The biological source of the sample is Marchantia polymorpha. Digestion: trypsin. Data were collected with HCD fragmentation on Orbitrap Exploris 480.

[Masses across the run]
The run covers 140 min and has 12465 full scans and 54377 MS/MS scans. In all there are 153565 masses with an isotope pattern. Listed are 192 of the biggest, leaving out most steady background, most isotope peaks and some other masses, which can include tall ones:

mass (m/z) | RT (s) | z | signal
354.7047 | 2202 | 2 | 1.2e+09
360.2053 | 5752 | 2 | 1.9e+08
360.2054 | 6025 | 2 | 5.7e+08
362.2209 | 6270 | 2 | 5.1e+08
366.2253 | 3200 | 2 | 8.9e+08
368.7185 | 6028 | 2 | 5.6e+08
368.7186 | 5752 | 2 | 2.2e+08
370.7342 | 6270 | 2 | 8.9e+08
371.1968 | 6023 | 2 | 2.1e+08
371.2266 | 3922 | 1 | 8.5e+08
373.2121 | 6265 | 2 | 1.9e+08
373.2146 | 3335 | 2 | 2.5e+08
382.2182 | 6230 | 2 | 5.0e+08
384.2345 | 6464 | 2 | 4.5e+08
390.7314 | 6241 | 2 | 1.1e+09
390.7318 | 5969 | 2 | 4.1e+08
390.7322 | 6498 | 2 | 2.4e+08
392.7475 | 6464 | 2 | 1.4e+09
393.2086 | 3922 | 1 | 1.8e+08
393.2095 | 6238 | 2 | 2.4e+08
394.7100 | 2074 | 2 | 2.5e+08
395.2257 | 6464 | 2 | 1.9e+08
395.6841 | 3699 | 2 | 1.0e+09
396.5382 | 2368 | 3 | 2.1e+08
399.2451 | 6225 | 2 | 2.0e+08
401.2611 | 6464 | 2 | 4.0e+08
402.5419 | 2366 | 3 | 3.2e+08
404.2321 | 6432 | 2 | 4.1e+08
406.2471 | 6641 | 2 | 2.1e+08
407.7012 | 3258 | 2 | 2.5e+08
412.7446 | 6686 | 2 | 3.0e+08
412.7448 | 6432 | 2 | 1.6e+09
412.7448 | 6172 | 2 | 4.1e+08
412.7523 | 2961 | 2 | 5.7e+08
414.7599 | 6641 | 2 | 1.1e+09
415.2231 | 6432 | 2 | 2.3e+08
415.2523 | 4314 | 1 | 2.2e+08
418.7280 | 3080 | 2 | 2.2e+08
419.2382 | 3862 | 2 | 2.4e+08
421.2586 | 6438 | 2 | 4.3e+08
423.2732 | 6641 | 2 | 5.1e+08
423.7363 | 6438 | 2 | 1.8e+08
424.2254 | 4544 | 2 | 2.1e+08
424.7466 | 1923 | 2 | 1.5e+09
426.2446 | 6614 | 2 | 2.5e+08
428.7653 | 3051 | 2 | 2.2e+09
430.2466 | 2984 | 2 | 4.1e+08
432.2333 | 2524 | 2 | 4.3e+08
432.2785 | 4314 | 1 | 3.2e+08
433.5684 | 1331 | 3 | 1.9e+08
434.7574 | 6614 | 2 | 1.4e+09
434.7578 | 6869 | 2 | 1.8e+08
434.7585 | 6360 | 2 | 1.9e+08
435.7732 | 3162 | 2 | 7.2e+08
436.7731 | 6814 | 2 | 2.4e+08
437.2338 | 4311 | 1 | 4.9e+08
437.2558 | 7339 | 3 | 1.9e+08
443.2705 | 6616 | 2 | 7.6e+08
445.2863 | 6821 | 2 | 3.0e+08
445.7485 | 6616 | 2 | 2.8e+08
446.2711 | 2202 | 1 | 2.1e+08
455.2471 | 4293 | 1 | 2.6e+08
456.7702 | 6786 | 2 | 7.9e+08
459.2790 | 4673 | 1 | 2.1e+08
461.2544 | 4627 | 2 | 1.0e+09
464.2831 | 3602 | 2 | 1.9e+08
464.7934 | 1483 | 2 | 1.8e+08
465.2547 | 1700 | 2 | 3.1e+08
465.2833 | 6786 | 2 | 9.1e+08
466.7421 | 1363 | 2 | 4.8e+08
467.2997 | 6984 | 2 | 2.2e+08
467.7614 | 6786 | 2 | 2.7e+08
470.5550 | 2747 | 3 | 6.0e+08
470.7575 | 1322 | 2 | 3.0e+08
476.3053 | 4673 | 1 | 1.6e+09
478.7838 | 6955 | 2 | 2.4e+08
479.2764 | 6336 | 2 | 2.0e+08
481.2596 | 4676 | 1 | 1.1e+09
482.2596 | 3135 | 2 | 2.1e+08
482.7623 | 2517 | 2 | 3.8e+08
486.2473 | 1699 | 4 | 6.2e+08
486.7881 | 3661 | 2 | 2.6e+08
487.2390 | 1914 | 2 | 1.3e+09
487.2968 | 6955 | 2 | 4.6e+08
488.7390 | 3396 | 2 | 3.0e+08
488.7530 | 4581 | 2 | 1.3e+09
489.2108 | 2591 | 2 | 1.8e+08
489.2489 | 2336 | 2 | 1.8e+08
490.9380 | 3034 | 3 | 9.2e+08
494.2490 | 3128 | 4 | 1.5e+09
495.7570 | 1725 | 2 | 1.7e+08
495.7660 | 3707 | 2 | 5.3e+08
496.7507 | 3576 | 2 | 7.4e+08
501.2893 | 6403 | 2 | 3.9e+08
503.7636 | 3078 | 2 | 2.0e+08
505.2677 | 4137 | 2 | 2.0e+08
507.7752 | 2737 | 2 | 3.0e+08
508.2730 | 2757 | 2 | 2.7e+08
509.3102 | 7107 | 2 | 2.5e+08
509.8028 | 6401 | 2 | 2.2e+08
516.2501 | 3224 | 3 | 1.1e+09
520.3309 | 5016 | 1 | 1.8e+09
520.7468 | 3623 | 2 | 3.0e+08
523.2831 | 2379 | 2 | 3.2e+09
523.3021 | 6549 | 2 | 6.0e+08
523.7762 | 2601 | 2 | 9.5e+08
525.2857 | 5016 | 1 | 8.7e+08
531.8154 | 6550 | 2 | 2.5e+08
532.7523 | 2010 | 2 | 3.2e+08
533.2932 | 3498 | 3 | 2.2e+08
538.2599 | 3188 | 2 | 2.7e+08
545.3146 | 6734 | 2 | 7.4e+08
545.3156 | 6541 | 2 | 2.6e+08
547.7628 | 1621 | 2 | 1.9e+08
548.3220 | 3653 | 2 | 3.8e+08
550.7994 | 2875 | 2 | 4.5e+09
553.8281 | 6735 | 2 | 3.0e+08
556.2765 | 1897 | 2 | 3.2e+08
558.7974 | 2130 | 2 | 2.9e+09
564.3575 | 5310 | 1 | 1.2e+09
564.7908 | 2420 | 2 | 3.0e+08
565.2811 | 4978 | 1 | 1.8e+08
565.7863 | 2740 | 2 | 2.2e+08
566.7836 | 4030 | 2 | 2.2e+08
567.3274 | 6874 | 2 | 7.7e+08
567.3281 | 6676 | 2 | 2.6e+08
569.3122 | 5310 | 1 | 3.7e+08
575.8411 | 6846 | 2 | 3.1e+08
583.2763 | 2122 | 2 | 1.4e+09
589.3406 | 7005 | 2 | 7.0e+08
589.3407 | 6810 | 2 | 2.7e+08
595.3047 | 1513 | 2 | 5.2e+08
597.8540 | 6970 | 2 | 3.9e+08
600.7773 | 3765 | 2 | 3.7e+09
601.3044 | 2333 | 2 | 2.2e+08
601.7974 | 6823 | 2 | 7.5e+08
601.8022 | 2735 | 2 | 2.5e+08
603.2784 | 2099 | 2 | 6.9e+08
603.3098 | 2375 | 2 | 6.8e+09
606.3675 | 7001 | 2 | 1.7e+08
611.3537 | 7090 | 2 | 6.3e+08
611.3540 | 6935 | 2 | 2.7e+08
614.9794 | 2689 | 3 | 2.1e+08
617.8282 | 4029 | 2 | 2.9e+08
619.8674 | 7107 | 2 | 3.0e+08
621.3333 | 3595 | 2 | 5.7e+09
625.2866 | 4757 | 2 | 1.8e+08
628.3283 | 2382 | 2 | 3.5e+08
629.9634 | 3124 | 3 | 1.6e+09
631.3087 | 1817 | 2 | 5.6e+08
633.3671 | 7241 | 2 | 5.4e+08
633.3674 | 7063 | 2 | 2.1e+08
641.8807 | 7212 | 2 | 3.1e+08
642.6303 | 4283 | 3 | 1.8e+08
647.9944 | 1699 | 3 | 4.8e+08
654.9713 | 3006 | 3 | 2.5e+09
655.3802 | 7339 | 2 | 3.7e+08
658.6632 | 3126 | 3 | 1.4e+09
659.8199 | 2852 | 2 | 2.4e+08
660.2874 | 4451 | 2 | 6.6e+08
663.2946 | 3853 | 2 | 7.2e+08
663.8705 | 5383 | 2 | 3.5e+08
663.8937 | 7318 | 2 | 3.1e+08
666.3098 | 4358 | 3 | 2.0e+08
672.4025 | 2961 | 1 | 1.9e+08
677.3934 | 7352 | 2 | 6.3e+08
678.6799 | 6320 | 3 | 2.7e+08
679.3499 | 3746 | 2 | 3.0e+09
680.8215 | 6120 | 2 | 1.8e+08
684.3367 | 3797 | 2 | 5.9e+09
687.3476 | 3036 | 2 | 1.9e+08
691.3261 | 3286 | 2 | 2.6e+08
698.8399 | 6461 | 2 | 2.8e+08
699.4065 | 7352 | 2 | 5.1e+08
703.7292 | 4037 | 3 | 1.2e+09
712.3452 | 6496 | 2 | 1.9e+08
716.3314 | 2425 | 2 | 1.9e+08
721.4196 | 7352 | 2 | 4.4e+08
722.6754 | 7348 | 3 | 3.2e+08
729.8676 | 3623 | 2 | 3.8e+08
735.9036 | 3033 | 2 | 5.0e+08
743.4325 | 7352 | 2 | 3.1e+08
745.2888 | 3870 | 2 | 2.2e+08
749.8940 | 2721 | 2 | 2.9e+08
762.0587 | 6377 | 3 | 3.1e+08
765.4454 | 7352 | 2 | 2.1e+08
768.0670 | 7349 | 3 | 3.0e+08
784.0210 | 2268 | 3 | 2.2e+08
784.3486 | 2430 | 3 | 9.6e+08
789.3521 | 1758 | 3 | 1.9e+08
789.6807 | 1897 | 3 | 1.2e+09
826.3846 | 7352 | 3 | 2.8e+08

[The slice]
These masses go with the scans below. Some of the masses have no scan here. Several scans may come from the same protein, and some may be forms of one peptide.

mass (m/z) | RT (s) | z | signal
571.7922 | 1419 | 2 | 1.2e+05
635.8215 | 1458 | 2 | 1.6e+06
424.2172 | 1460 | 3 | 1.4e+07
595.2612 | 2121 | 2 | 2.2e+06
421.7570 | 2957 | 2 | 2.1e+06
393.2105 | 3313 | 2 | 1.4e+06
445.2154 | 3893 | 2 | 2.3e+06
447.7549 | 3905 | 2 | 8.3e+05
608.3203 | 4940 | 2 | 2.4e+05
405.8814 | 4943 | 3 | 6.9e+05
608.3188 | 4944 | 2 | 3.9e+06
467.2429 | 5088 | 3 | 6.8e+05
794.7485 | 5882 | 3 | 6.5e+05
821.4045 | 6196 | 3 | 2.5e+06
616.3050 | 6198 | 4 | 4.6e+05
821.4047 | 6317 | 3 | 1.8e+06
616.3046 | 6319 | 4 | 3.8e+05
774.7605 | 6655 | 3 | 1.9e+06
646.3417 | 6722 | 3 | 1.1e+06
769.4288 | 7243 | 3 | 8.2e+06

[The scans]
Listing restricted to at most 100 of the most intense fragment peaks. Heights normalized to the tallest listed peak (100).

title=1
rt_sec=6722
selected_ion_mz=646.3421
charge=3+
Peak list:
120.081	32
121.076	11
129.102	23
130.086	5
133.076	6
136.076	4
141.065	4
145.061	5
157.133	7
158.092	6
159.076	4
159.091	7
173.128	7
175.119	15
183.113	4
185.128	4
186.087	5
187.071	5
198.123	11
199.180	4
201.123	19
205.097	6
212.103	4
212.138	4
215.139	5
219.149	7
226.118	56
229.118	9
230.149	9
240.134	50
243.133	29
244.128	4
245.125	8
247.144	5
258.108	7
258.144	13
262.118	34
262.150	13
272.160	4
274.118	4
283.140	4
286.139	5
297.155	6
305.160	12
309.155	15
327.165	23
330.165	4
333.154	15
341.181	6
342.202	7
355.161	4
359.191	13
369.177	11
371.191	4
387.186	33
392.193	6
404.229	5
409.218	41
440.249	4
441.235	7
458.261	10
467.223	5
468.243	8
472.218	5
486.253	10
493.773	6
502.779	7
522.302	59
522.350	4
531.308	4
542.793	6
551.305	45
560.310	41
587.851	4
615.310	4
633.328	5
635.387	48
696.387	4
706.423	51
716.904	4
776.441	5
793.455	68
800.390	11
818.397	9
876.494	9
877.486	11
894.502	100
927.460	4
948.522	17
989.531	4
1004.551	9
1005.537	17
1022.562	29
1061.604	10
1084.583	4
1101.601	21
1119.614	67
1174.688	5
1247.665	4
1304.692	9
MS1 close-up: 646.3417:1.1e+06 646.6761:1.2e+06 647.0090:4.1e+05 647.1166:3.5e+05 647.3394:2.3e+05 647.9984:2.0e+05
Marked peaks: 175.119 y1, 262.150 y2, 409.218 y3, 522.302 y4, 635.387 y5, 706.423 y6, 793.455 y7, 894.502 y8, 1022.562 y9, 1119.614 y10, 560.310 y10 2+, 1247.665 y12, 1304.692 y13, 145.061 b2, 258.144 b3, 387.186 b4, 486.253 b5, 633.328 b6, 818.397 b9, 158.092 y1-NH3, 245.125 y2-NH3, 392.193 y3-NH3, 876.494 y8-H2O, 1004.551 y9-H2O, 1005.537 y9-NH3, 502.779 y9-H2O 2+, 1101.601 y10-H2O, 551.305 y10-H2O 2+, 240.134 b3-H2O, 369.177 b4-H2O, 468.243 b5-H2O, 615.310 b6-H2O, 800.390 b9-H2O, 230.149 a3, 359.191 a4, 458.261 a5, 141.065 int. SA-H2O, 157.133 int. AL-CO, 159.076 int. SA, 173.128 int. SL-CO, 183.113 int. SL-H2O, 185.128 int. AL, 186.087 int. GGA, 198.123 int. PQ-CO, 201.123 int. SL, 205.097 int. FG, 215.139 int. LE-CO, 219.149 int. VF-CO, 226.118 int. PQ, 229.118 int. EV, 243.133 int. LE, 247.144 int. VF, 262.118 int. FGG, 272.160 int. SAL, 283.140 int. GGAP, 297.155 int. APQ, 309.155 int. PQT-H2O, 327.165 int. PQT, 330.165 int. SLE, 333.154 int. FGGA, 342.202 int. LEV, 120.081 immonium F
Interpretation: GSLEVFGGAPQTSALLFSR
Estimated confidence: 0.99
From: non-specific serine/threonine protein kinase (AXG93_2587s1380, A0A176WSA1)

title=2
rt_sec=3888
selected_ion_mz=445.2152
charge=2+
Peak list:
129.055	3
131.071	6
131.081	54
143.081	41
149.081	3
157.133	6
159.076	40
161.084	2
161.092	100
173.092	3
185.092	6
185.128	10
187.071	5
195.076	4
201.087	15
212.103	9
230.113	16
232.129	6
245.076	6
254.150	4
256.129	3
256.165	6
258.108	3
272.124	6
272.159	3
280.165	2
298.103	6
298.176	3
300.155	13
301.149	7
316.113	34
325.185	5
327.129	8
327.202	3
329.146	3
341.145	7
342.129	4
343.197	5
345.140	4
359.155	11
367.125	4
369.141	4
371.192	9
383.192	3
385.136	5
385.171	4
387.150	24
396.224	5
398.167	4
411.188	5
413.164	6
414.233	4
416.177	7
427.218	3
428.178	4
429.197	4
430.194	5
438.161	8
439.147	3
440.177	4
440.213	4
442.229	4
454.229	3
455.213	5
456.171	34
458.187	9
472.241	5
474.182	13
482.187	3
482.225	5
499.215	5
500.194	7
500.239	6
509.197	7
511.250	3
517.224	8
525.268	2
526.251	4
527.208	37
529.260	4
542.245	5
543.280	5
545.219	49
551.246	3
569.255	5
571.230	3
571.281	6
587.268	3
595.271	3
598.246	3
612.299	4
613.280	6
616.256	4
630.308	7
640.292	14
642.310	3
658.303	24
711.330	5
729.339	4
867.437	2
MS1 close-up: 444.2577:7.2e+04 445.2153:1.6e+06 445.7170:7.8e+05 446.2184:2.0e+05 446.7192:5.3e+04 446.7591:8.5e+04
Marked peaks: 161.092 y2, 232.129 y3, 159.076 b2, 230.113 b3, 359.155 b4, 474.182 b5, 545.219 b6, 658.303 b7, 729.339 b8, 143.081 y2-H2O, 327.202 y4-H2O, 642.310 y7-H2O, 212.103 b3-H2O, 341.145 b4-H2O, 456.171 b5-H2O, 527.208 b6-H2O, 640.292 b7-H2O, 711.330 b8-H2O, 131.081 a2, 517.224 a6, 630.308 a7, 157.133 int. AL-CO, 173.092 int. AE-CO, 185.128 int. AL, 187.071 int. DA, 201.087 int. AE, 245.076 int. ED, 256.165 int. ALA, 272.124 int. AAE, 298.103 int. AED-H2O, 300.155 int. DAL, 316.113 int. AED, 371.192 int. DALA, 387.150 int. AAED, 429.197 int. EDAL
Interpretation: SAAEDALAAA
Estimated confidence: 0.99
From: non-specific serine/threonine protein kinase (AXG93_2587s1380, A0A176WSA1)

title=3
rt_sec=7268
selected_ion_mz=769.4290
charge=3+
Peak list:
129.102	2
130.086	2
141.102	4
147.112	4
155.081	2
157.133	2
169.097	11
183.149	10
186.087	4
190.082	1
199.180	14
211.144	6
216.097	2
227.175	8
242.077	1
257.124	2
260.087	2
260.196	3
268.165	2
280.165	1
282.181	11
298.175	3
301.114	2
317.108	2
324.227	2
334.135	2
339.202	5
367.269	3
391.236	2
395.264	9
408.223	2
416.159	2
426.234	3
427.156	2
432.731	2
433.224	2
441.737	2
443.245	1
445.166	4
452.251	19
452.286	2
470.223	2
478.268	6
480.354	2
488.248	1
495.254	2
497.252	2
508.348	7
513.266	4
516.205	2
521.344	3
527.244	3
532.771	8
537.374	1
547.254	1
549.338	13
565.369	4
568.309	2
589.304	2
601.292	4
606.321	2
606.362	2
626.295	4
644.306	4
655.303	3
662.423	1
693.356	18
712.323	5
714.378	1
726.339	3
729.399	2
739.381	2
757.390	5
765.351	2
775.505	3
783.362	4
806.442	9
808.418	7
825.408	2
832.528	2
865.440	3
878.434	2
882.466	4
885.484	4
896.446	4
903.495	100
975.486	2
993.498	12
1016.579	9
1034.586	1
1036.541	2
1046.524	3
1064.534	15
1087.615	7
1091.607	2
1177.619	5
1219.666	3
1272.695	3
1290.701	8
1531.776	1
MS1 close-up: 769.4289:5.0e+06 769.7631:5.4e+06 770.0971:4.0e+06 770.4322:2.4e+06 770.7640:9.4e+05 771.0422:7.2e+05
Marked peaks: 147.112 y1, 260.196 y2, 391.236 y3, 478.268 y4, 606.321 y5, 693.356 y6, 806.442 y7, 903.495 y8, 452.251 y8 2+, 1016.579 y9, 1087.615 y10, 1272.695 y12, 1531.776 y15, 227.175 b2, 324.227 b3, 395.264 b4, 508.348 b5, 565.369 b6, 662.423 b7, 775.505 b8, 832.528 b9, 1034.586 b11, 1091.607 b12, 1219.666 b13, 1290.701 b14, 129.102 y1-H2O, 130.086 y1-NH3, 589.304 y5-NH3, 885.484 y8-H2O, 443.245 y8-H2O 2+, 757.390 y15-H2O 2+, 199.180 a2, 367.269 a4, 480.354 a5, 537.374 a6, 141.102 int. PA-CO, 155.081 int. GP, 169.097 int. PA, 183.149 int. LP-CO, 186.087 int. GQ, 211.144 int. LP, 216.097 int. SQ, 242.077 int. GSD-H2O, 257.124 int. GQA, 260.087 int. GSD, 268.165 int. LGP, 280.165 int. PLS-H2O, 282.181 int. LPA, 298.175 int. PLS, 301.114 int. DGQ, 317.108 int. GSDG, 339.202 int. PALG, 426.234 int. PLSQ, 470.223 int. PLGSD, 513.266 int. PLSQS, 527.244 int. PLGSDG, 549.338 int. PALGPL, 644.306 int. PLSQSM
Interpretation: LLPALGPLGSDGQALPLSQSMLK
Estimated confidence: 0.99
From: non-specific serine/threonine protein kinase (AXG93_2587s1380, A0A176WSA1)

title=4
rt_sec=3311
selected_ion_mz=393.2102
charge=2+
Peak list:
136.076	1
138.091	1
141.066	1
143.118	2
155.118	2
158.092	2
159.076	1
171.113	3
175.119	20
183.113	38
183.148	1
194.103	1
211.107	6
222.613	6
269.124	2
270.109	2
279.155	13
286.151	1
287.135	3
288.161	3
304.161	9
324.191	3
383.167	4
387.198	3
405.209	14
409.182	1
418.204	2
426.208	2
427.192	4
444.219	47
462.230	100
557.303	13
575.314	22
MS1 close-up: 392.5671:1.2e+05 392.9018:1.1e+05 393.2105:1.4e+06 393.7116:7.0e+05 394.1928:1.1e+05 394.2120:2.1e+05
Marked peaks: 175.119 y1, 304.161 y2, 405.209 y3, 462.230 y4, 575.314 y5, 288.161 y5 2+, 211.107 b2, 324.191 b3, 158.092 y1-NH3, 286.151 y2-H2O, 287.135 y2-NH3, 387.198 y3-H2O, 444.219 y4-H2O, 222.613 y4-H2O 2+, 557.303 y5-H2O, 279.155 y5-H2O 2+, 183.113 a2, 141.066 int. GT-H2O, 143.118 int. LG-CO, 159.076 int. GT, 171.113 int. LG
Interpretation: [Gln->pyro-Glu]-QVLGTER
Estimated confidence: 0.99
From: non-specific serine/threonine protein kinase (AXG93_2587s1380, A0A176WSA1)

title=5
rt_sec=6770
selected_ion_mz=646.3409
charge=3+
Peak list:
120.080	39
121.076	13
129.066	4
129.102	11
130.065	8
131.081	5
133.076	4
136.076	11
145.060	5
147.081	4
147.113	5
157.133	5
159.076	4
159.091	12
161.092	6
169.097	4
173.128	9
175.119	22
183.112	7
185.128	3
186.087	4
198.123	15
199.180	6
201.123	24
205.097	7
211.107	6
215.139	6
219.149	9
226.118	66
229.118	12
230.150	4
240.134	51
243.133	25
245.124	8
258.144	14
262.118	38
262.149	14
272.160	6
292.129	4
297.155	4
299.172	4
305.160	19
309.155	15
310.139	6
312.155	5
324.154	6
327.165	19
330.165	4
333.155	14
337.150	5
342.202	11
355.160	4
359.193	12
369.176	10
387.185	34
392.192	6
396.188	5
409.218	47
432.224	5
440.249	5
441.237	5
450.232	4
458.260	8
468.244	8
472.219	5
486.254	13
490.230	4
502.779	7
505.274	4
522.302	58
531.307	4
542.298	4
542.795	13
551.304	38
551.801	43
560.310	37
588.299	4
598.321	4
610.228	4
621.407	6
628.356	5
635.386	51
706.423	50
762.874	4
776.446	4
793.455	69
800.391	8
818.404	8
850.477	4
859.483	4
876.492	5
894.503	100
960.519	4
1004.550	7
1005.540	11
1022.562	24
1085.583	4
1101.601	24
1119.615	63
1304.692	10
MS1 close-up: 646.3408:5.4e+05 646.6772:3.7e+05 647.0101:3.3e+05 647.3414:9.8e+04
The same precursor as scan 1. Recurring here: that scan's y5, y6, y7, y8, y9, y10, y10 2+ and y13.
Marked peaks: 175.119 y1, 262.149 y2, 409.218 y3, 522.302 y4, 635.386 y5, 706.423 y6, 793.455 y7, 894.503 y8, 1022.562 y9, 1119.615 y10, 560.310 y10 2+, 1304.692 y13, 598.321 y17 3+, 145.060 b2, 258.144 b3, 387.185 b4, 486.254 b5, 818.404 b9, 245.124 y2-NH3, 392.192 y3-NH3, 505.274 y4-NH3, 876.492 y8-H2O, 1004.550 y9-H2O, 1005.540 y9-NH3, 502.779 y9-H2O 2+, 1101.601 y10-H2O, 551.304 y10-H2O 2+, 551.801 y10-NH3 2+, 240.134 b3-H2O, 369.176 b4-H2O, 468.244 b5-H2O, 800.391 b9-H2O, 230.150 a3, 359.193 a4, 458.260 a5, 129.066 int. GA, 131.081 int. SA-CO, 157.133 int. AL-CO, 159.076 int. SA, 169.097 int. AP, 173.128 int. SL-CO, 183.112 int. SL-H2O, 185.128 int. AL, 186.087 int. GGA, 198.123 int. PQ-CO, 201.123 int. SL, 205.097 int. FG, 211.107 int. EV-H2O, 215.139 int. LE-CO, 226.118 int. PQ, 229.118 int. EV, 243.133 int. LE, 262.118 int. FGG, 272.160 int. SAL, 297.155 int. APQ, 309.155 int. PQT-H2O, 312.155 int. SLE-H2O, 327.165 int. PQT, 330.165 int. SLE, 333.155 int. FGGA, 342.202 int. LEV, 120.080 immonium F
Interpretation: GSLEVFGGAPQTSALLFSR
Estimated confidence: 0.99
From: non-specific serine/threonine protein kinase (AXG93_2587s1380, A0A176WSA1)

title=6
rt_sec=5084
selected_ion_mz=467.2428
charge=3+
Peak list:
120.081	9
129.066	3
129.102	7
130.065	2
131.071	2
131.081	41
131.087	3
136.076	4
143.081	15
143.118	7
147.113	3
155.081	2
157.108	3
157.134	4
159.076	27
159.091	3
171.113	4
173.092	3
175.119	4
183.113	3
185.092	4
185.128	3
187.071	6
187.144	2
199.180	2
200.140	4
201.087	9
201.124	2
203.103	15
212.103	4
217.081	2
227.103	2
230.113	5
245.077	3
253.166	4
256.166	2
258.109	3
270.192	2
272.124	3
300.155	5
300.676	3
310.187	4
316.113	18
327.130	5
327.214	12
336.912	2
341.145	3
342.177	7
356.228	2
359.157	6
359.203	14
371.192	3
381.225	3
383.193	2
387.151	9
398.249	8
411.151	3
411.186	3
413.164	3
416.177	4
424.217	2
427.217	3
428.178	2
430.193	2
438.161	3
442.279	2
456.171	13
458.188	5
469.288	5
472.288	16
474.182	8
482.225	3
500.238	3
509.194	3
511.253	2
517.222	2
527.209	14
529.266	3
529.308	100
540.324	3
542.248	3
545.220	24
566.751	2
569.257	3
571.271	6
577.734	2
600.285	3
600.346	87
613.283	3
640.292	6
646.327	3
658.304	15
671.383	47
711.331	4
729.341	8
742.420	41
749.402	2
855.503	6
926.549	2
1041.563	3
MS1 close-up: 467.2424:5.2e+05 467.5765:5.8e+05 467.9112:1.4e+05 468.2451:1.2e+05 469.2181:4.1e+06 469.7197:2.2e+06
Compared with scan 2, the neutral mass is about 510.29 Da heavier. The peaks in common include that scan's b2, b3, b4, b5, b6, b7 and b8. Shifted by that mass: scan 2's y2 to 671.383 (y7 here), y3 to 742.420 (y8 here).
Marked peaks: 203.103 y2, 359.203 y3, 472.288 y4, 529.308 y5, 600.346 y6, 300.676 y6 2+, 671.383 y7, 742.420 y8, 855.503 y9, 926.549 y10, 1041.563 y11, 159.076 b2, 230.113 b3, 359.157 b4, 474.182 b5, 545.220 b6, 658.304 b7, 729.341 b8, 185.092 y2-H2O, 342.177 y3-NH3, 212.103 b3-H2O, 341.145 b4-H2O, 456.171 b5-H2O, 527.209 b6-H2O, 640.292 b7-H2O, 711.331 b8-H2O, 131.081 a2, 517.222 a6, 129.066 int. AG, 143.081 int. AA, 143.118 int. GI-CO, 157.134 int. AL-CO, 171.113 int. GI, 173.092 int. AE-CO, 185.128 int. AL, 187.071 int. DA, 201.087 int. AE, 217.081 int. ED-CO, 245.077 int. ED, 256.166 int. ALA, 270.192 int. IR, 272.124 int. AAE, 300.155 int. DAL, 316.113 int. AED, 327.214 int. GIR, 371.192 int. DALA, 387.151 int. AAED, 398.249 int. AGIR
Interpretation: SAAEDALAAAGIRPS
Estimated confidence: 0.99
From: non-specific serine/threonine protein kinase (AXG93_2587s1380, A0A176WSA1)

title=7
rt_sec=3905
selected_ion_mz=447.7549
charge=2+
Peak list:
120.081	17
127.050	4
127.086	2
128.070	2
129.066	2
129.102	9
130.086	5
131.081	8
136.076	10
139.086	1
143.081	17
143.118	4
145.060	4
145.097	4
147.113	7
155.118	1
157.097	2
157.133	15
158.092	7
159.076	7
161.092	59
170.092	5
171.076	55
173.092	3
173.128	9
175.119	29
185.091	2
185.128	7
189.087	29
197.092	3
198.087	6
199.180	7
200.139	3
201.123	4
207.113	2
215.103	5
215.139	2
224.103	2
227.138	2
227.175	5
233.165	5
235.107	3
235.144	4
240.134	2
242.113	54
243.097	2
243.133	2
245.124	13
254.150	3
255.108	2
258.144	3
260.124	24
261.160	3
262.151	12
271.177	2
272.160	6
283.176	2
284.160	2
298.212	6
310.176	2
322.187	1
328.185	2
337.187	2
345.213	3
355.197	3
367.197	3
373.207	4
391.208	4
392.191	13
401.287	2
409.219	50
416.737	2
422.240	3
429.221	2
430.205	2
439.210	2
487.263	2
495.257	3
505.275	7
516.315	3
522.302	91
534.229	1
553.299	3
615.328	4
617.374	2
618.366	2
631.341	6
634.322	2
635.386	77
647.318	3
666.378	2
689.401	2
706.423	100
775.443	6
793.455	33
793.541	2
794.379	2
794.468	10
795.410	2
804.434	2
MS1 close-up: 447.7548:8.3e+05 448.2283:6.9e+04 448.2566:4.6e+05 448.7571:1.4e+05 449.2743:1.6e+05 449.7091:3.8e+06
Compared with scan 5, this peptide measures about 1042.51 Da lighter. Recurring here: that scan's y1, y2, y3, y4, y5, y6 and y7.
Marked peaks: 175.119 y1, 262.151 y2, 409.219 y3, 522.302 y4, 635.386 y5, 706.423 y6, 793.455 y7, 189.087 b2, 260.124 b3, 373.207 b4, 158.092 y1-NH3, 245.124 y2-NH3, 391.208 y3-H2O, 392.191 y3-NH3, 505.275 y4-NH3, 617.374 y5-H2O, 618.366 y5-NH3, 689.401 y6-NH3, 775.443 y7-H2O, 171.076 b2-H2O, 242.113 b3-H2O, 355.197 b4-H2O, 161.092 a2, 345.213 a4, 131.081 int. SA-CO, 157.133 int. AL-CO, 159.076 int. SA, 185.128 int. AL, 199.180 int. LL-CO, 207.113 int. FS-CO, 227.175 int. LL, 233.165 int. LF-CO, 235.107 int. FS, 254.150 int. SAL-H2O, 261.160 int. LF, 272.160 int. SAL, 298.212 int. ALL, 120.081 immonium F
Interpretation: TSALLFSR
Estimated confidence: 0.99
From: non-specific serine/threonine protein kinase (AXG93_2587s1380, A0A176WSA1)

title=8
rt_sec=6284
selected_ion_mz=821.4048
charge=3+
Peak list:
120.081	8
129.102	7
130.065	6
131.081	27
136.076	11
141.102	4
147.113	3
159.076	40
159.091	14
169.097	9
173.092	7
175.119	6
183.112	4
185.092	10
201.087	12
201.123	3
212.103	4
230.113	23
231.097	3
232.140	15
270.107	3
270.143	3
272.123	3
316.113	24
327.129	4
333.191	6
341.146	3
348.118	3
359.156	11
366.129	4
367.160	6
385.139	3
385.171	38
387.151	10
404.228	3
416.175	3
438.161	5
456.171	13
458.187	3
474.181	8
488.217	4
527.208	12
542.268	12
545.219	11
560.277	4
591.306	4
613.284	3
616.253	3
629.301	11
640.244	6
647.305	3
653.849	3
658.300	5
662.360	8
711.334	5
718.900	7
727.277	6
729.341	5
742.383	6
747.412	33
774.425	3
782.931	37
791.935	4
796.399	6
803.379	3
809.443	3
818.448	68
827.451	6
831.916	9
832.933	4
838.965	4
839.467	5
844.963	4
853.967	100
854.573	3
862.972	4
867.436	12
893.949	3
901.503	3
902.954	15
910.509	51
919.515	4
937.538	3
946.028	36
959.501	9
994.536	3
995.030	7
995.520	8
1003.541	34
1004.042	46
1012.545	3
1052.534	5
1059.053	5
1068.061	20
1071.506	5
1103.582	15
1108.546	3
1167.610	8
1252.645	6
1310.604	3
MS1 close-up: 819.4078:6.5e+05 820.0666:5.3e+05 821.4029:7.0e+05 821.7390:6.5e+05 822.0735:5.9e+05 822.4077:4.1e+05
Compared with scan 6, this peptide measures about 1062.49 Da heavier. Shared peaks include scan 6's b2, b3, b4, b5, b6, b7 and b8. Shifted by that mass, divided by the ion's charge: that scan's y6 2+ to 831.916 (y16 2+ here).
Marked peaks: 175.119 y1, 232.140 y2, 560.277 y6, 727.277 y7, 796.399 y15 2+, 831.916 y16 2+, 867.436 y17 2+, 902.954 y18 2+, 959.501 y19 2+, 1052.534 y21 2+, 159.076 b2, 230.113 b3, 359.156 b4, 474.181 b5, 545.219 b6, 658.300 b7, 729.341 b8, 542.268 y6-H2O, 629.301 y7-H3PO4, 742.383 y8-H3PO4, 1167.610 y12-H3PO4, 662.360 y13-H3PO4 2+, 718.900 y14-H3PO4 2+, 747.412 y15-H3PO4 2+, 782.931 y16-H3PO4 2+, 818.448 y17-H3PO4 2+, 853.967 y18-H3PO4 2+, 893.949 y18-H2O 2+, 910.509 y19-H3PO4 2+, 946.028 y20-H3PO4 2+, 1003.541 y21-H3PO4 2+, 1068.061 y22-H3PO4 2+, 1108.546 y22-NH3 2+, 1103.582 y23-H3PO4 2+, 212.103 b3-H2O, 341.146 b4-H2O, 456.171 b5-H2O, 527.208 b6-H2O, 131.081 a2, 173.092 int. AE-CO, 185.092 int. PS, 201.087 int. AE, 272.123 int. AAE, 316.113 int. AED, 387.151 int. AAED, 1004.042 y21-H3PO4 2+ iso1
Interpretation: SAAEDALAAAGIRPSQILS[Phospho]PSGSGR
Estimated confidence: 0.75
Runners-up: SAAEDALAAAGIRPSQILSPS[Phospho]GSGR, probability 0.10; SAAEDALAAAGIRPSQILSPSGS[Phospho]GR, probability 0.10
The peaks do not settle the modification site.
From: non-specific serine/threonine protein kinase (AXG93_2587s1380, A0A176WSA1)

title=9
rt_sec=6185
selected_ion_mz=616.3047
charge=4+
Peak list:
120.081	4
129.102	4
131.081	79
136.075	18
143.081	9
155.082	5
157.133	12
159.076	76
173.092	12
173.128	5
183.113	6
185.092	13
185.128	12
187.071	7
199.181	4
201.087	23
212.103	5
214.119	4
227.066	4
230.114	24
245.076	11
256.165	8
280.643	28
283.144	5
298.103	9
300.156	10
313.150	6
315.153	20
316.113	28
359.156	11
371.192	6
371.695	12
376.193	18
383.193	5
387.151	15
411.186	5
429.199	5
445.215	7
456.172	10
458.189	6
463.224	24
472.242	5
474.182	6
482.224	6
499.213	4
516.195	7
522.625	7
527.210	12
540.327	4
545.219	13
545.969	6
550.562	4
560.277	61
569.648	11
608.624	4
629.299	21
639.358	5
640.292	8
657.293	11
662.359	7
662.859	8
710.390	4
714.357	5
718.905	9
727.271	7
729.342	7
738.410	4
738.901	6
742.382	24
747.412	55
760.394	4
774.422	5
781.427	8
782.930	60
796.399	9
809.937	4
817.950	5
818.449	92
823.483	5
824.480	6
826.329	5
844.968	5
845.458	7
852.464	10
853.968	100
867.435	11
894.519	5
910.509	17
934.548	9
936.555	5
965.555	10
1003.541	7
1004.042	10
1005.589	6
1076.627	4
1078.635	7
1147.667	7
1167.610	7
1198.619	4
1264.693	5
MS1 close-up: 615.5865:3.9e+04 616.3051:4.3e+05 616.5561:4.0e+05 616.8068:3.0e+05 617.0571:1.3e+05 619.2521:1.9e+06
Relative to scan 6, this peptide measures about 1062.48 Da heavier. Recurring here: that scan's b2, b3, b4, b5, b6 and b8.
Marked peaks: 376.193 y4, 463.224 y5, 560.277 y6, 280.643 y6 2+, 727.271 y7, 796.399 y15 2+, 867.435 y17 2+, 159.076 b2, 230.114 b3, 359.156 b4, 474.182 b5, 545.219 b6, 729.342 b8, 445.215 y5-H2O, 629.299 y7-H3PO4, 315.153 y7-H3PO4 2+, 742.382 y8-H3PO4, 371.695 y8-H3PO4 2+, 1167.610 y12-H3PO4, 662.359 y13-H3PO4 2+, 718.905 y14-H3PO4 2+, 747.412 y15-H3PO4 2+, 782.930 y16-H3PO4 2+, 818.449 y17-H3PO4 2+, 853.968 y18-H3PO4 2+, 910.509 y19-H3PO4 2+, 1003.541 y21-H3PO4 2+, 212.103 b3-H2O, 456.172 b5-H2O, 527.210 b6-H2O, 640.292 b7-H2O, 131.081 a2, 143.081 int. AA, 157.133 int. AL-CO, 173.092 int. AE-CO, 185.092 int. PS, 185.128 int. AL, 187.071 int. DA, 201.087 int. AE, 214.119 int. AAA, 227.066 int. ED-H2O, 245.076 int. ED, 256.165 int. ALA, 298.103 int. AED-H2O, 300.156 int. DAL, 313.150 int. PSQ, 316.113 int. AED, 371.192 int. DALA, 387.151 int. AAED, 429.199 int. EDAL, 662.859 y13-H3PO4 2+ iso1, 1004.042 y21-H3PO4 2+ iso1
Interpretation: SAAEDALAAAGIRPSQILS[Phospho]PSGSGR
Estimated confidence: 0.99
From: non-specific serine/threonine protein kinase (AXG93_2587s1380, A0A176WSA1)

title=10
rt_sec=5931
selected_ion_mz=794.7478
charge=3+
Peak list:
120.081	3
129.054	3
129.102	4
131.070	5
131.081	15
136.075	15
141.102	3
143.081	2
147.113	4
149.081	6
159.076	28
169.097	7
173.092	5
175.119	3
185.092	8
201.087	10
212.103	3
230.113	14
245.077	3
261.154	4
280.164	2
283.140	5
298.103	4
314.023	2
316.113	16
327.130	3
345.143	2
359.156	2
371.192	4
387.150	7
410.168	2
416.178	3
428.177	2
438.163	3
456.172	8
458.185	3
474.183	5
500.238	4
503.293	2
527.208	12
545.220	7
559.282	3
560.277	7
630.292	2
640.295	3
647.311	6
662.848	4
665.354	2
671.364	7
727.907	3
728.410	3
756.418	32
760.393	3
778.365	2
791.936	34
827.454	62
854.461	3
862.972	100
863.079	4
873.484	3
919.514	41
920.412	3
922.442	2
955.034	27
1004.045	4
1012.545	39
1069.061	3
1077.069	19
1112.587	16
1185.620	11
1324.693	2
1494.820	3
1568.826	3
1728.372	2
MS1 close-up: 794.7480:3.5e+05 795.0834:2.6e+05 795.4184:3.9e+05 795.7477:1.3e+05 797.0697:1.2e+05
Against scan 9, this peptide measures about 79.97 Da lighter. Recurring here: scan 9's b2, b3, b4, b5, b6 and y6. Shifted by that mass, divided by the ion's charge: scan 9's y7 to 647.311, y15 2+ to 756.418, y17 2+ to 827.454.
Marked peaks: 175.119 y1, 560.277 y6, 647.311 y7, 760.393 y8, 873.484 y9, 1185.620 y12, 671.364 y13 2+, 727.907 y14 2+, 756.418 y15 2+, 791.936 y16 2+, 827.454 y17 2+, 862.972 y18 2+, 919.514 y19 2+, 955.034 y20 2+, 1012.545 y21 2+, 1077.069 y22 2+, 1112.587 y23 2+, 159.076 b2, 230.113 b3, 359.156 b4, 474.183 b5, 545.220 b6, 1324.693 y13-NH3, 662.848 y13-NH3 2+, 854.461 y18-NH3 2+, 212.103 b3-H2O, 456.172 b5-H2O, 527.208 b6-H2O, 640.295 b7-H2O, 131.081 a2, 143.081 int. AA, 173.092 int. AE-CO, 185.092 int. PS, 201.087 int. AE, 245.077 int. ED, 298.103 int. AED-H2O, 316.113 int. AED, 371.192 int. DALA, 387.150 int. AAED, 728.410 y14 2+ iso1
Interpretation: SAAEDALAAAGIRPSQILSPSGSGR
Estimated confidence: 0.99
From: non-specific serine/threonine protein kinase (AXG93_2587s1380, A0A176WSA1)

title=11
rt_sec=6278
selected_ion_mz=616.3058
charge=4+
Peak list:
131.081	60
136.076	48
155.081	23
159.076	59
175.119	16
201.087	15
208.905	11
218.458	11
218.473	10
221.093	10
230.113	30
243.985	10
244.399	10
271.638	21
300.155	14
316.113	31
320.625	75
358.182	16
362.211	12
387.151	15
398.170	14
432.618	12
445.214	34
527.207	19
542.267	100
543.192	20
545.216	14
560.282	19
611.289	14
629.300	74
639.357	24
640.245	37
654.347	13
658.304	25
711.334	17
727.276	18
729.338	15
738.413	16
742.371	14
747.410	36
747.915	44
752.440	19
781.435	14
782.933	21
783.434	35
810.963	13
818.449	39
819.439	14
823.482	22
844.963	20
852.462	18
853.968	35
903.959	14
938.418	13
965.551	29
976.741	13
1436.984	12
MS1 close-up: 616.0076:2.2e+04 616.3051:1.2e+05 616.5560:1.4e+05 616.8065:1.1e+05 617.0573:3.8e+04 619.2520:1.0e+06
The same precursor as scan 9, but 2 min later. A modification may sit on another residue here, which would move the fragments between the two sites. Recurring here: that scan's b2, b3, b6, b8 and y7.
Marked peaks: 175.119 y1, 543.192 y5, 640.245 y6, 320.625 y6 2+, 727.276 y7, 159.076 b2, 230.113 b3, 545.216 b6, 658.304 b7, 729.338 b8, 358.182 y4-H3PO4, 445.214 y5-H3PO4, 542.267 y6-H3PO4, 271.638 y6-H3PO4 2+, 629.300 y7-H3PO4, 747.410 y15-H3PO4 2+, 782.933 y16-H3PO4 2+, 818.449 y17-H3PO4 2+, 853.968 y18-H3PO4 2+, 527.207 b6-H2O, 711.334 b8-H2O, 131.081 a2, 201.087 int. AE, 300.155 int. DAL, 316.113 int. AED, 387.151 int. AAED, 747.915 y15-H3PO4 2+ iso1, 783.434 y16-H3PO4 2+ iso1
Interpretation: SAAEDALAAAGIRPSQILSPSGS[Phospho]GR
Estimated confidence: 0.85
Runners-up: SAAEDALAAAGIRPSQILSPS[Phospho]GSGR, probability 0.10
The peaks do not settle the modification site.
From: non-specific serine/threonine protein kinase (AXG93_2587s1380, A0A176WSA1)

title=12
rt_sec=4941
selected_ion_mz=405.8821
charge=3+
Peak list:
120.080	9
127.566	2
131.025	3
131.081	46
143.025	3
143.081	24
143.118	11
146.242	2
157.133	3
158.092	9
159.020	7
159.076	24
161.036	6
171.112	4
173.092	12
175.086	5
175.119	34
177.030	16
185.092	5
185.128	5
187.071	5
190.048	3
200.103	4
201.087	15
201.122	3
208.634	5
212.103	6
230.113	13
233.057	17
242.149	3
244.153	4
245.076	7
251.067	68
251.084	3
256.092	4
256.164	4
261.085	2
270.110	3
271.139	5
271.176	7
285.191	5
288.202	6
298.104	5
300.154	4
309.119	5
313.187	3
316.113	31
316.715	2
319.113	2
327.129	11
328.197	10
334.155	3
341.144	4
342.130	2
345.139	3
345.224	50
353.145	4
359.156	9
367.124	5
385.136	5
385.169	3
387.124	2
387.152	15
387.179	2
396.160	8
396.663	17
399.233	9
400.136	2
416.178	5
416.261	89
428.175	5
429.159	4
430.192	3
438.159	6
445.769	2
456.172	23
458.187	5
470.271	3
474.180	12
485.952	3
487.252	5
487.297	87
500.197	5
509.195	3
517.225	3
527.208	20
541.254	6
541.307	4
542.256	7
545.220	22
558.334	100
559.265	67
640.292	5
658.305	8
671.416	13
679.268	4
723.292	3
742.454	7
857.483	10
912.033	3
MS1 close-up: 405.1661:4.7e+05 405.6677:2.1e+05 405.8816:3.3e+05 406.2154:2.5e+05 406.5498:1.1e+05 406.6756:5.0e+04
Relative to scan 6, the neutral mass is about 184.08 Da lighter. Shared peaks include that scan's b2, b3, b4, b5, b6 and b7. Shifted by that mass, divided by the ion's charge: scan 6's y3 to 175.119 (y1 here), y4 to 288.202 (y2 here), y5 to 345.224 (y3 here), y6 to 416.261 (y4 here), y6 2+ to 208.634 (y4 2+ here).
Marked peaks: 175.119 y1, 288.202 y2, 345.224 y3, 416.261 y4, 208.634 y4 2+, 487.297 y5, 244.153 y5 2+, 558.334 y6, 671.416 y7, 742.454 y8, 857.483 y9, 159.076 b2, 230.113 b3, 359.156 b4, 474.180 b5, 545.220 b6, 658.305 b7, 158.092 y1-NH3, 271.176 y2-NH3, 328.197 y3-NH3, 399.233 y4-NH3, 470.271 y5-NH3, 541.307 y6-NH3, 212.103 b3-H2O, 341.144 b4-H2O, 456.172 b5-H2O, 527.208 b6-H2O, 640.292 b7-H2O, 131.081 a2, 517.225 a6, 143.081 int. AA, 143.118 int. GI-CO, 157.133 int. AL-CO, 171.112 int. GI, 173.092 int. AE-CO, 185.128 int. AL, 187.071 int. DA, 200.103 int. AAG, 201.087 int. AE, 242.149 int. AGI, 245.076 int. ED, 256.164 int. ALA, 271.139 int. AAAG, 298.104 int. AED-H2O, 300.154 int. DAL, 313.187 int. AAGI, 316.113 int. AED, 387.152 int. AAED
Interpretation: SAAEDALAAAGIR
Estimated confidence: 0.99
From: non-specific serine/threonine protein kinase (AXG93_2587s1380, A0A176WSA1)

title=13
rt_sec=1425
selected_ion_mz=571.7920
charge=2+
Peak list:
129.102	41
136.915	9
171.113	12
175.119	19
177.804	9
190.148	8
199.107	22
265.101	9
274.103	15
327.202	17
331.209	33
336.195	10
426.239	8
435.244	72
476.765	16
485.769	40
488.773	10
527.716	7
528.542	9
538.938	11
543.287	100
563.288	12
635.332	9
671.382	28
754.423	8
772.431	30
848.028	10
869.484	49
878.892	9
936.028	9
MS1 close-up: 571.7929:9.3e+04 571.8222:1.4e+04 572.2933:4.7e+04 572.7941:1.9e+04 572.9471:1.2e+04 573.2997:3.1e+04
Marked peaks: 175.119 y1, 331.209 y3, 543.287 y5, 671.382 y6, 336.195 y6 2+, 772.431 y7, 869.484 y8, 435.244 y8 2+, 485.769 y9 2+, 274.103 b3, 754.423 y7-H2O, 426.239 y8-H2O 2+, 476.765 y9-H2O 2+, 171.113 int. TP-CO, 199.107 int. TP, 327.202 int. PTK
Interpretation: GDTPTKPDVGR
Estimated confidence: 0.99
From: non-specific serine/threonine protein kinase (AXG93_2587s1380, A0A176WSA1)

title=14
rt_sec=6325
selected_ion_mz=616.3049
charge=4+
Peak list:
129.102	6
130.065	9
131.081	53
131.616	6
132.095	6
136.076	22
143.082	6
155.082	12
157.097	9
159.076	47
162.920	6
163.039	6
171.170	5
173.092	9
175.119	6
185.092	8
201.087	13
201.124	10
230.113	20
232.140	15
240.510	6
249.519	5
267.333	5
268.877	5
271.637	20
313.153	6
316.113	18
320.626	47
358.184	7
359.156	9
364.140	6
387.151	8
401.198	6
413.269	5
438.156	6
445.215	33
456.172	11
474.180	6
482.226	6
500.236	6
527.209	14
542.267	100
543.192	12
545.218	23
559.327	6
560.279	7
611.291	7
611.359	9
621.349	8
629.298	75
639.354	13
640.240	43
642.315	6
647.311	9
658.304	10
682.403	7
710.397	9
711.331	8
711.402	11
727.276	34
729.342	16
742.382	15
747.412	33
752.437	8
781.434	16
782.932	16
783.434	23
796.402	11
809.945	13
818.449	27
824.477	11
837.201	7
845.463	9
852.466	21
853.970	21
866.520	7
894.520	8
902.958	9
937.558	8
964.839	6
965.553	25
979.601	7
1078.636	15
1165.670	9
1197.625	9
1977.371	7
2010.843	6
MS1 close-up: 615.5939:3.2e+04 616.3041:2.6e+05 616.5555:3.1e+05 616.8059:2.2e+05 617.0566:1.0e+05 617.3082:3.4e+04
Same precursor as scan 9, but 2 min later. A modification may sit on another residue here, which would move the fragments between the two sites. Recurring here: that scan's b2, b3, b4, b5, b6, b8, y7 and y15 2+.
Marked peaks: 175.119 y1, 232.140 y2, 543.192 y5, 640.240 y6, 320.626 y6 2+, 727.276 y7, 364.140 y7 2+, 796.402 y15 2+, 902.958 y18 2+, 159.076 b2, 230.113 b3, 359.156 b4, 474.180 b5, 545.218 b6, 658.304 b7, 729.342 b8, 1197.625 b13, 358.184 y4-H3PO4, 445.215 y5-H3PO4, 542.267 y6-H3PO4, 271.637 y6-H3PO4 2+, 629.298 y7-H3PO4, 742.382 y8-H3PO4, 747.412 y15-H3PO4 2+, 782.932 y16-H3PO4 2+, 818.449 y17-H3PO4 2+, 853.970 y18-H3PO4 2+, 456.172 b5-H2O, 527.209 b6-H2O, 711.331 b8-H2O, 131.081 a2, 143.082 int. AA, 157.097 int. PS-CO, 173.092 int. AE-CO, 185.092 int. PS, 201.087 int. AE, 201.124 int. LS, 313.153 int. PSQ, 316.113 int. AED, 387.151 int. AAED, 783.434 y16-H3PO4 2+ iso1
Interpretation: SAAEDALAAAGIRPSQILSPSGS[Phospho]GR
Estimated confidence: 0.90
Runners-up: SAAEDALAAAGIRPSQILSPS[Phospho]GSGR, probability 0.05
The peaks do not settle the modification site.
From: non-specific serine/threonine protein kinase (AXG93_2587s1380, A0A176WSA1)

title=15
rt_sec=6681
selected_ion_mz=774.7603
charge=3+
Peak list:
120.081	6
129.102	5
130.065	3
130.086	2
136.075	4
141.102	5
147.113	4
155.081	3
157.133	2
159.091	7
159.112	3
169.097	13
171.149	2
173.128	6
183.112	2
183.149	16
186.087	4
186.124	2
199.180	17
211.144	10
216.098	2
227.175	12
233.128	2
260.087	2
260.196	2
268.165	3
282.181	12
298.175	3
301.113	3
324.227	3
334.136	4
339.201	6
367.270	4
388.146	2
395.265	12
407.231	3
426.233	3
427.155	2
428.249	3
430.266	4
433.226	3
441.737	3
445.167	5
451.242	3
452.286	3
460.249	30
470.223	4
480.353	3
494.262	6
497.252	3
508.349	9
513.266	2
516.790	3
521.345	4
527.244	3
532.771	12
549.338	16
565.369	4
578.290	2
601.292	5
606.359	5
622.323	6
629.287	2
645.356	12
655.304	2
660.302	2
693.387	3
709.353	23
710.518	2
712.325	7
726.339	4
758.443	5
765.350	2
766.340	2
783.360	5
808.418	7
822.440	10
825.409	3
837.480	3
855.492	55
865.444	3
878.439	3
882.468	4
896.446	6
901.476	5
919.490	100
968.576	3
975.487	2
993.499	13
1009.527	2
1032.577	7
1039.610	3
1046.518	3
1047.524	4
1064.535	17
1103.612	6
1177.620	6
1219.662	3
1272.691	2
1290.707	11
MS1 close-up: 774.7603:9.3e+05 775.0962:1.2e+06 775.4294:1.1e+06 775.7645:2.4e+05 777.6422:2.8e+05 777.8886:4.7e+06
Against scan 3, this peptide measures about 15.99 Da heavier. The peaks in common include scan 3's b3, b4, b5, b6, b13, b14, y1 and y2. Moved by the same mass: scan 3's y3 to 407.231, y4 to 494.262, y5 to 622.323, y6 to 709.353, y7 to 822.440.
Marked peaks: 147.113 y1, 260.196 y2, 407.231 y3, 494.262 y4, 622.323 y5, 709.353 y6, 822.440 y7, 919.490 y8, 460.249 y8 2+, 1032.577 y9, 516.790 y9 2+, 1103.612 y10, 227.175 b2, 324.227 b3, 395.265 b4, 508.349 b5, 565.369 b6, 1219.662 b13, 1290.707 b14, 129.102 y1-H2O, 130.086 y1-NH3, 430.266 y4-CH4SO, 645.356 y6-CH4SO, 758.443 y7-CH4SO, 855.492 y8-CH4SO, 901.476 y8-H2O, 428.249 y8-CH4SO 2+, 451.242 y8-H2O 2+, 968.576 y9-CH4SO, 1039.610 y10-CH4SO, 1272.691 b14-H2O, 199.180 a2, 367.270 a4, 480.353 a5, 141.102 int. PA-CO, 155.081 int. GP, 169.097 int. PA, 183.149 int. LP-CO, 186.087 int. GQ, 211.144 int. LP, 216.098 int. SQ, 260.087 int. GSD, 268.165 int. LGP, 282.181 int. LPA, 298.175 int. PLS, 301.113 int. DGQ, 339.201 int. PALG, 388.146 int. SDGQ, 426.233 int. PLSQ, 470.223 int. PLGSD, 513.266 int. PLSQS, 527.244 int. PLGSDG, 549.338 int. PALGPL, 660.302 int. PLSQSM[Oxidation]
Interpretation: LLPALGPLGSDGQALPLSQSM[Oxidation]LK
Estimated confidence: 0.99
From: non-specific serine/threonine protein kinase (AXG93_2587s1380, A0A176WSA1)

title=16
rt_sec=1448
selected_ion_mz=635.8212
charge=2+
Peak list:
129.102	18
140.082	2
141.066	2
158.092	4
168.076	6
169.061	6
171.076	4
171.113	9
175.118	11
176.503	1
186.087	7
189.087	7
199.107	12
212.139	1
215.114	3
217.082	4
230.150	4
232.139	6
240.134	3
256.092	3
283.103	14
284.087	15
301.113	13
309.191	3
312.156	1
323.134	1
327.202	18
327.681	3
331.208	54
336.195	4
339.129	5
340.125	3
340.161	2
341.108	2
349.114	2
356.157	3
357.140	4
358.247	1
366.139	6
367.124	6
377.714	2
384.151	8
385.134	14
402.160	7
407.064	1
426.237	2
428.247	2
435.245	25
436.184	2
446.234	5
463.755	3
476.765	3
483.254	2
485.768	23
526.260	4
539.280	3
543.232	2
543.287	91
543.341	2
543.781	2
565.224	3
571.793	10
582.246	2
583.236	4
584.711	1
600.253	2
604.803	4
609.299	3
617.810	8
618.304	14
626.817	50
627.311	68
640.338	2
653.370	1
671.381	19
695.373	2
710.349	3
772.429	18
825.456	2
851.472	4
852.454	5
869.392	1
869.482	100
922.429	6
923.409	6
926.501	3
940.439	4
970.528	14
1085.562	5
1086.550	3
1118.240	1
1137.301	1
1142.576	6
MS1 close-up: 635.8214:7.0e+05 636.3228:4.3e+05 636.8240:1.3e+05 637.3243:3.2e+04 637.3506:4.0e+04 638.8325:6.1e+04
Relative to scan 13, the neutral mass is about 128.06 Da heavier. Shared peaks include that scan's y3, y5, y6, y6 2+, y7, y8, y8 2+ and y9 2+. Moved by the same mass: that scan's b3 to 402.160 (b4 here).
Marked peaks: 175.118 y1, 232.139 y2, 331.208 y3, 446.234 y4, 543.287 y5, 671.381 y6, 336.195 y6 2+, 772.429 y7, 869.482 y8, 435.245 y8 2+, 970.528 y9, 485.768 y9 2+, 1085.562 y10, 1142.576 y11, 571.793 y11 2+, 186.087 b2, 301.113 b3, 402.160 b4, 940.439 b9, 215.114 y2-NH3, 526.260 y5-NH3, 653.370 y6-H2O, 327.681 y6-NH3 2+, 377.714 y7-H2O 2+, 851.472 y8-H2O, 852.454 y8-NH3, 426.237 y8-H2O 2+, 476.765 y9-H2O 2+, 168.076 b2-H2O, 169.061 b2-NH3, 283.103 b3-H2O, 284.087 b3-NH3, 384.151 b4-H2O, 385.134 b4-NH3, 582.246 b6-H2O, 583.236 b6-NH3, 710.349 b7-H2O, 922.429 b9-H2O, 923.409 b9-NH3, 158.092 a2, 626.817 prec-H2O 2+, 627.311 prec-NH3 2+, 171.113 int. TP-CO, 189.087 int. DT-CO, 199.107 int. TP, 212.139 int. TK-H2O, 217.082 int. DT, 230.150 int. TK, 309.191 int. PTK-H2O, 312.156 int. PDV, 327.202 int. PTK, 428.247 int. TPTK, 539.280 int. PTKPD
Interpretation: QGDTPTKPDVGR
Estimated confidence: 0.99
From: non-specific serine/threonine protein kinase (AXG93_2587s1380, A0A176WSA1)

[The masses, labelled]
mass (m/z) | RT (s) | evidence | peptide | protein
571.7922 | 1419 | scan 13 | GDTPTKPDVGR | non-specific serine/threonine protein kinase (A0A176WSA1)
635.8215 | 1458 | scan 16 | QGDTPTKPDVGR | non-specific serine/threonine protein kinase (A0A176WSA1)
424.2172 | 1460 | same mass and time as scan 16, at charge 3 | QGDTPTKPDVGR | non-specific serine/threonine protein kinase (A0A176WSA1)
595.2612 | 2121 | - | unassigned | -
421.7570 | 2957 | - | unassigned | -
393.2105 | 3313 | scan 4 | [Gln->pyro-Glu]-QVLGTER | non-specific serine/threonine protein kinase (A0A176WSA1)
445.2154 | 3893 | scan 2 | SAAEDALAAA | non-specific serine/threonine protein kinase (A0A176WSA1)
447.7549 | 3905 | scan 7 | TSALLFSR | non-specific serine/threonine protein kinase (A0A176WSA1)
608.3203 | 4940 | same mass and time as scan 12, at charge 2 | SAAEDALAAAGIR | non-specific serine/threonine protein kinase (A0A176WSA1)
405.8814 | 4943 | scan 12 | SAAEDALAAAGIR | non-specific serine/threonine protein kinase (A0A176WSA1)
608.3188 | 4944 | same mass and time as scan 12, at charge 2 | SAAEDALAAAGIR | non-specific serine/threonine protein kinase (A0A176WSA1)
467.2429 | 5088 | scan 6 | SAAEDALAAAGIRPS | non-specific serine/threonine protein kinase (A0A176WSA1)
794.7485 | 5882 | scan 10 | SAAEDALAAAGIRPSQILSPSGSGR | non-specific serine/threonine protein kinase (A0A176WSA1)
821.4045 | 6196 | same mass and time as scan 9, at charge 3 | SAAEDALAAAGIRPSQILS[Phospho]PSGSGR | non-specific serine/threonine protein kinase (A0A176WSA1)
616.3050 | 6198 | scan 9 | SAAEDALAAAGIRPSQILS[Phospho]PSGSGR | non-specific serine/threonine protein kinase (A0A176WSA1)
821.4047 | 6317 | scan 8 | SAAEDALAAAGIRPSQILS[Phospho]PSGSGR (site uncertain) | non-specific serine/threonine protein kinase (A0A176WSA1)
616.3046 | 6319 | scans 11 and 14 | SAAEDALAAAGIRPSQILSPSGS[Phospho]GR (site uncertain) | non-specific serine/threonine protein kinase (A0A176WSA1)
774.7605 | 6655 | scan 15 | LLPALGPLGSDGQALPLSQSM[Oxidation]LK | non-specific serine/threonine protein kinase (A0A176WSA1)
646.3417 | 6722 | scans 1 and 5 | GSLEVFGGAPQTSALLFSR | non-specific serine/threonine protein kinase (A0A176WSA1)
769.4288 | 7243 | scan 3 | LLPALGPLGSDGQALPLSQSMLK | non-specific serine/threonine protein kinase (A0A176WSA1)

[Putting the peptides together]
- Scans 1, 2, 3, 4, 5, 6, 7, 8, 9, 10, 11, 12, 13, 14, 15 and 16: 10 peptides of non-specific serine/threonine protein kinase (AXG93_2587s1380, A0A176WSA1). These scans cover residues 18-29, 33-99 and 104-110 of its 1115 residues.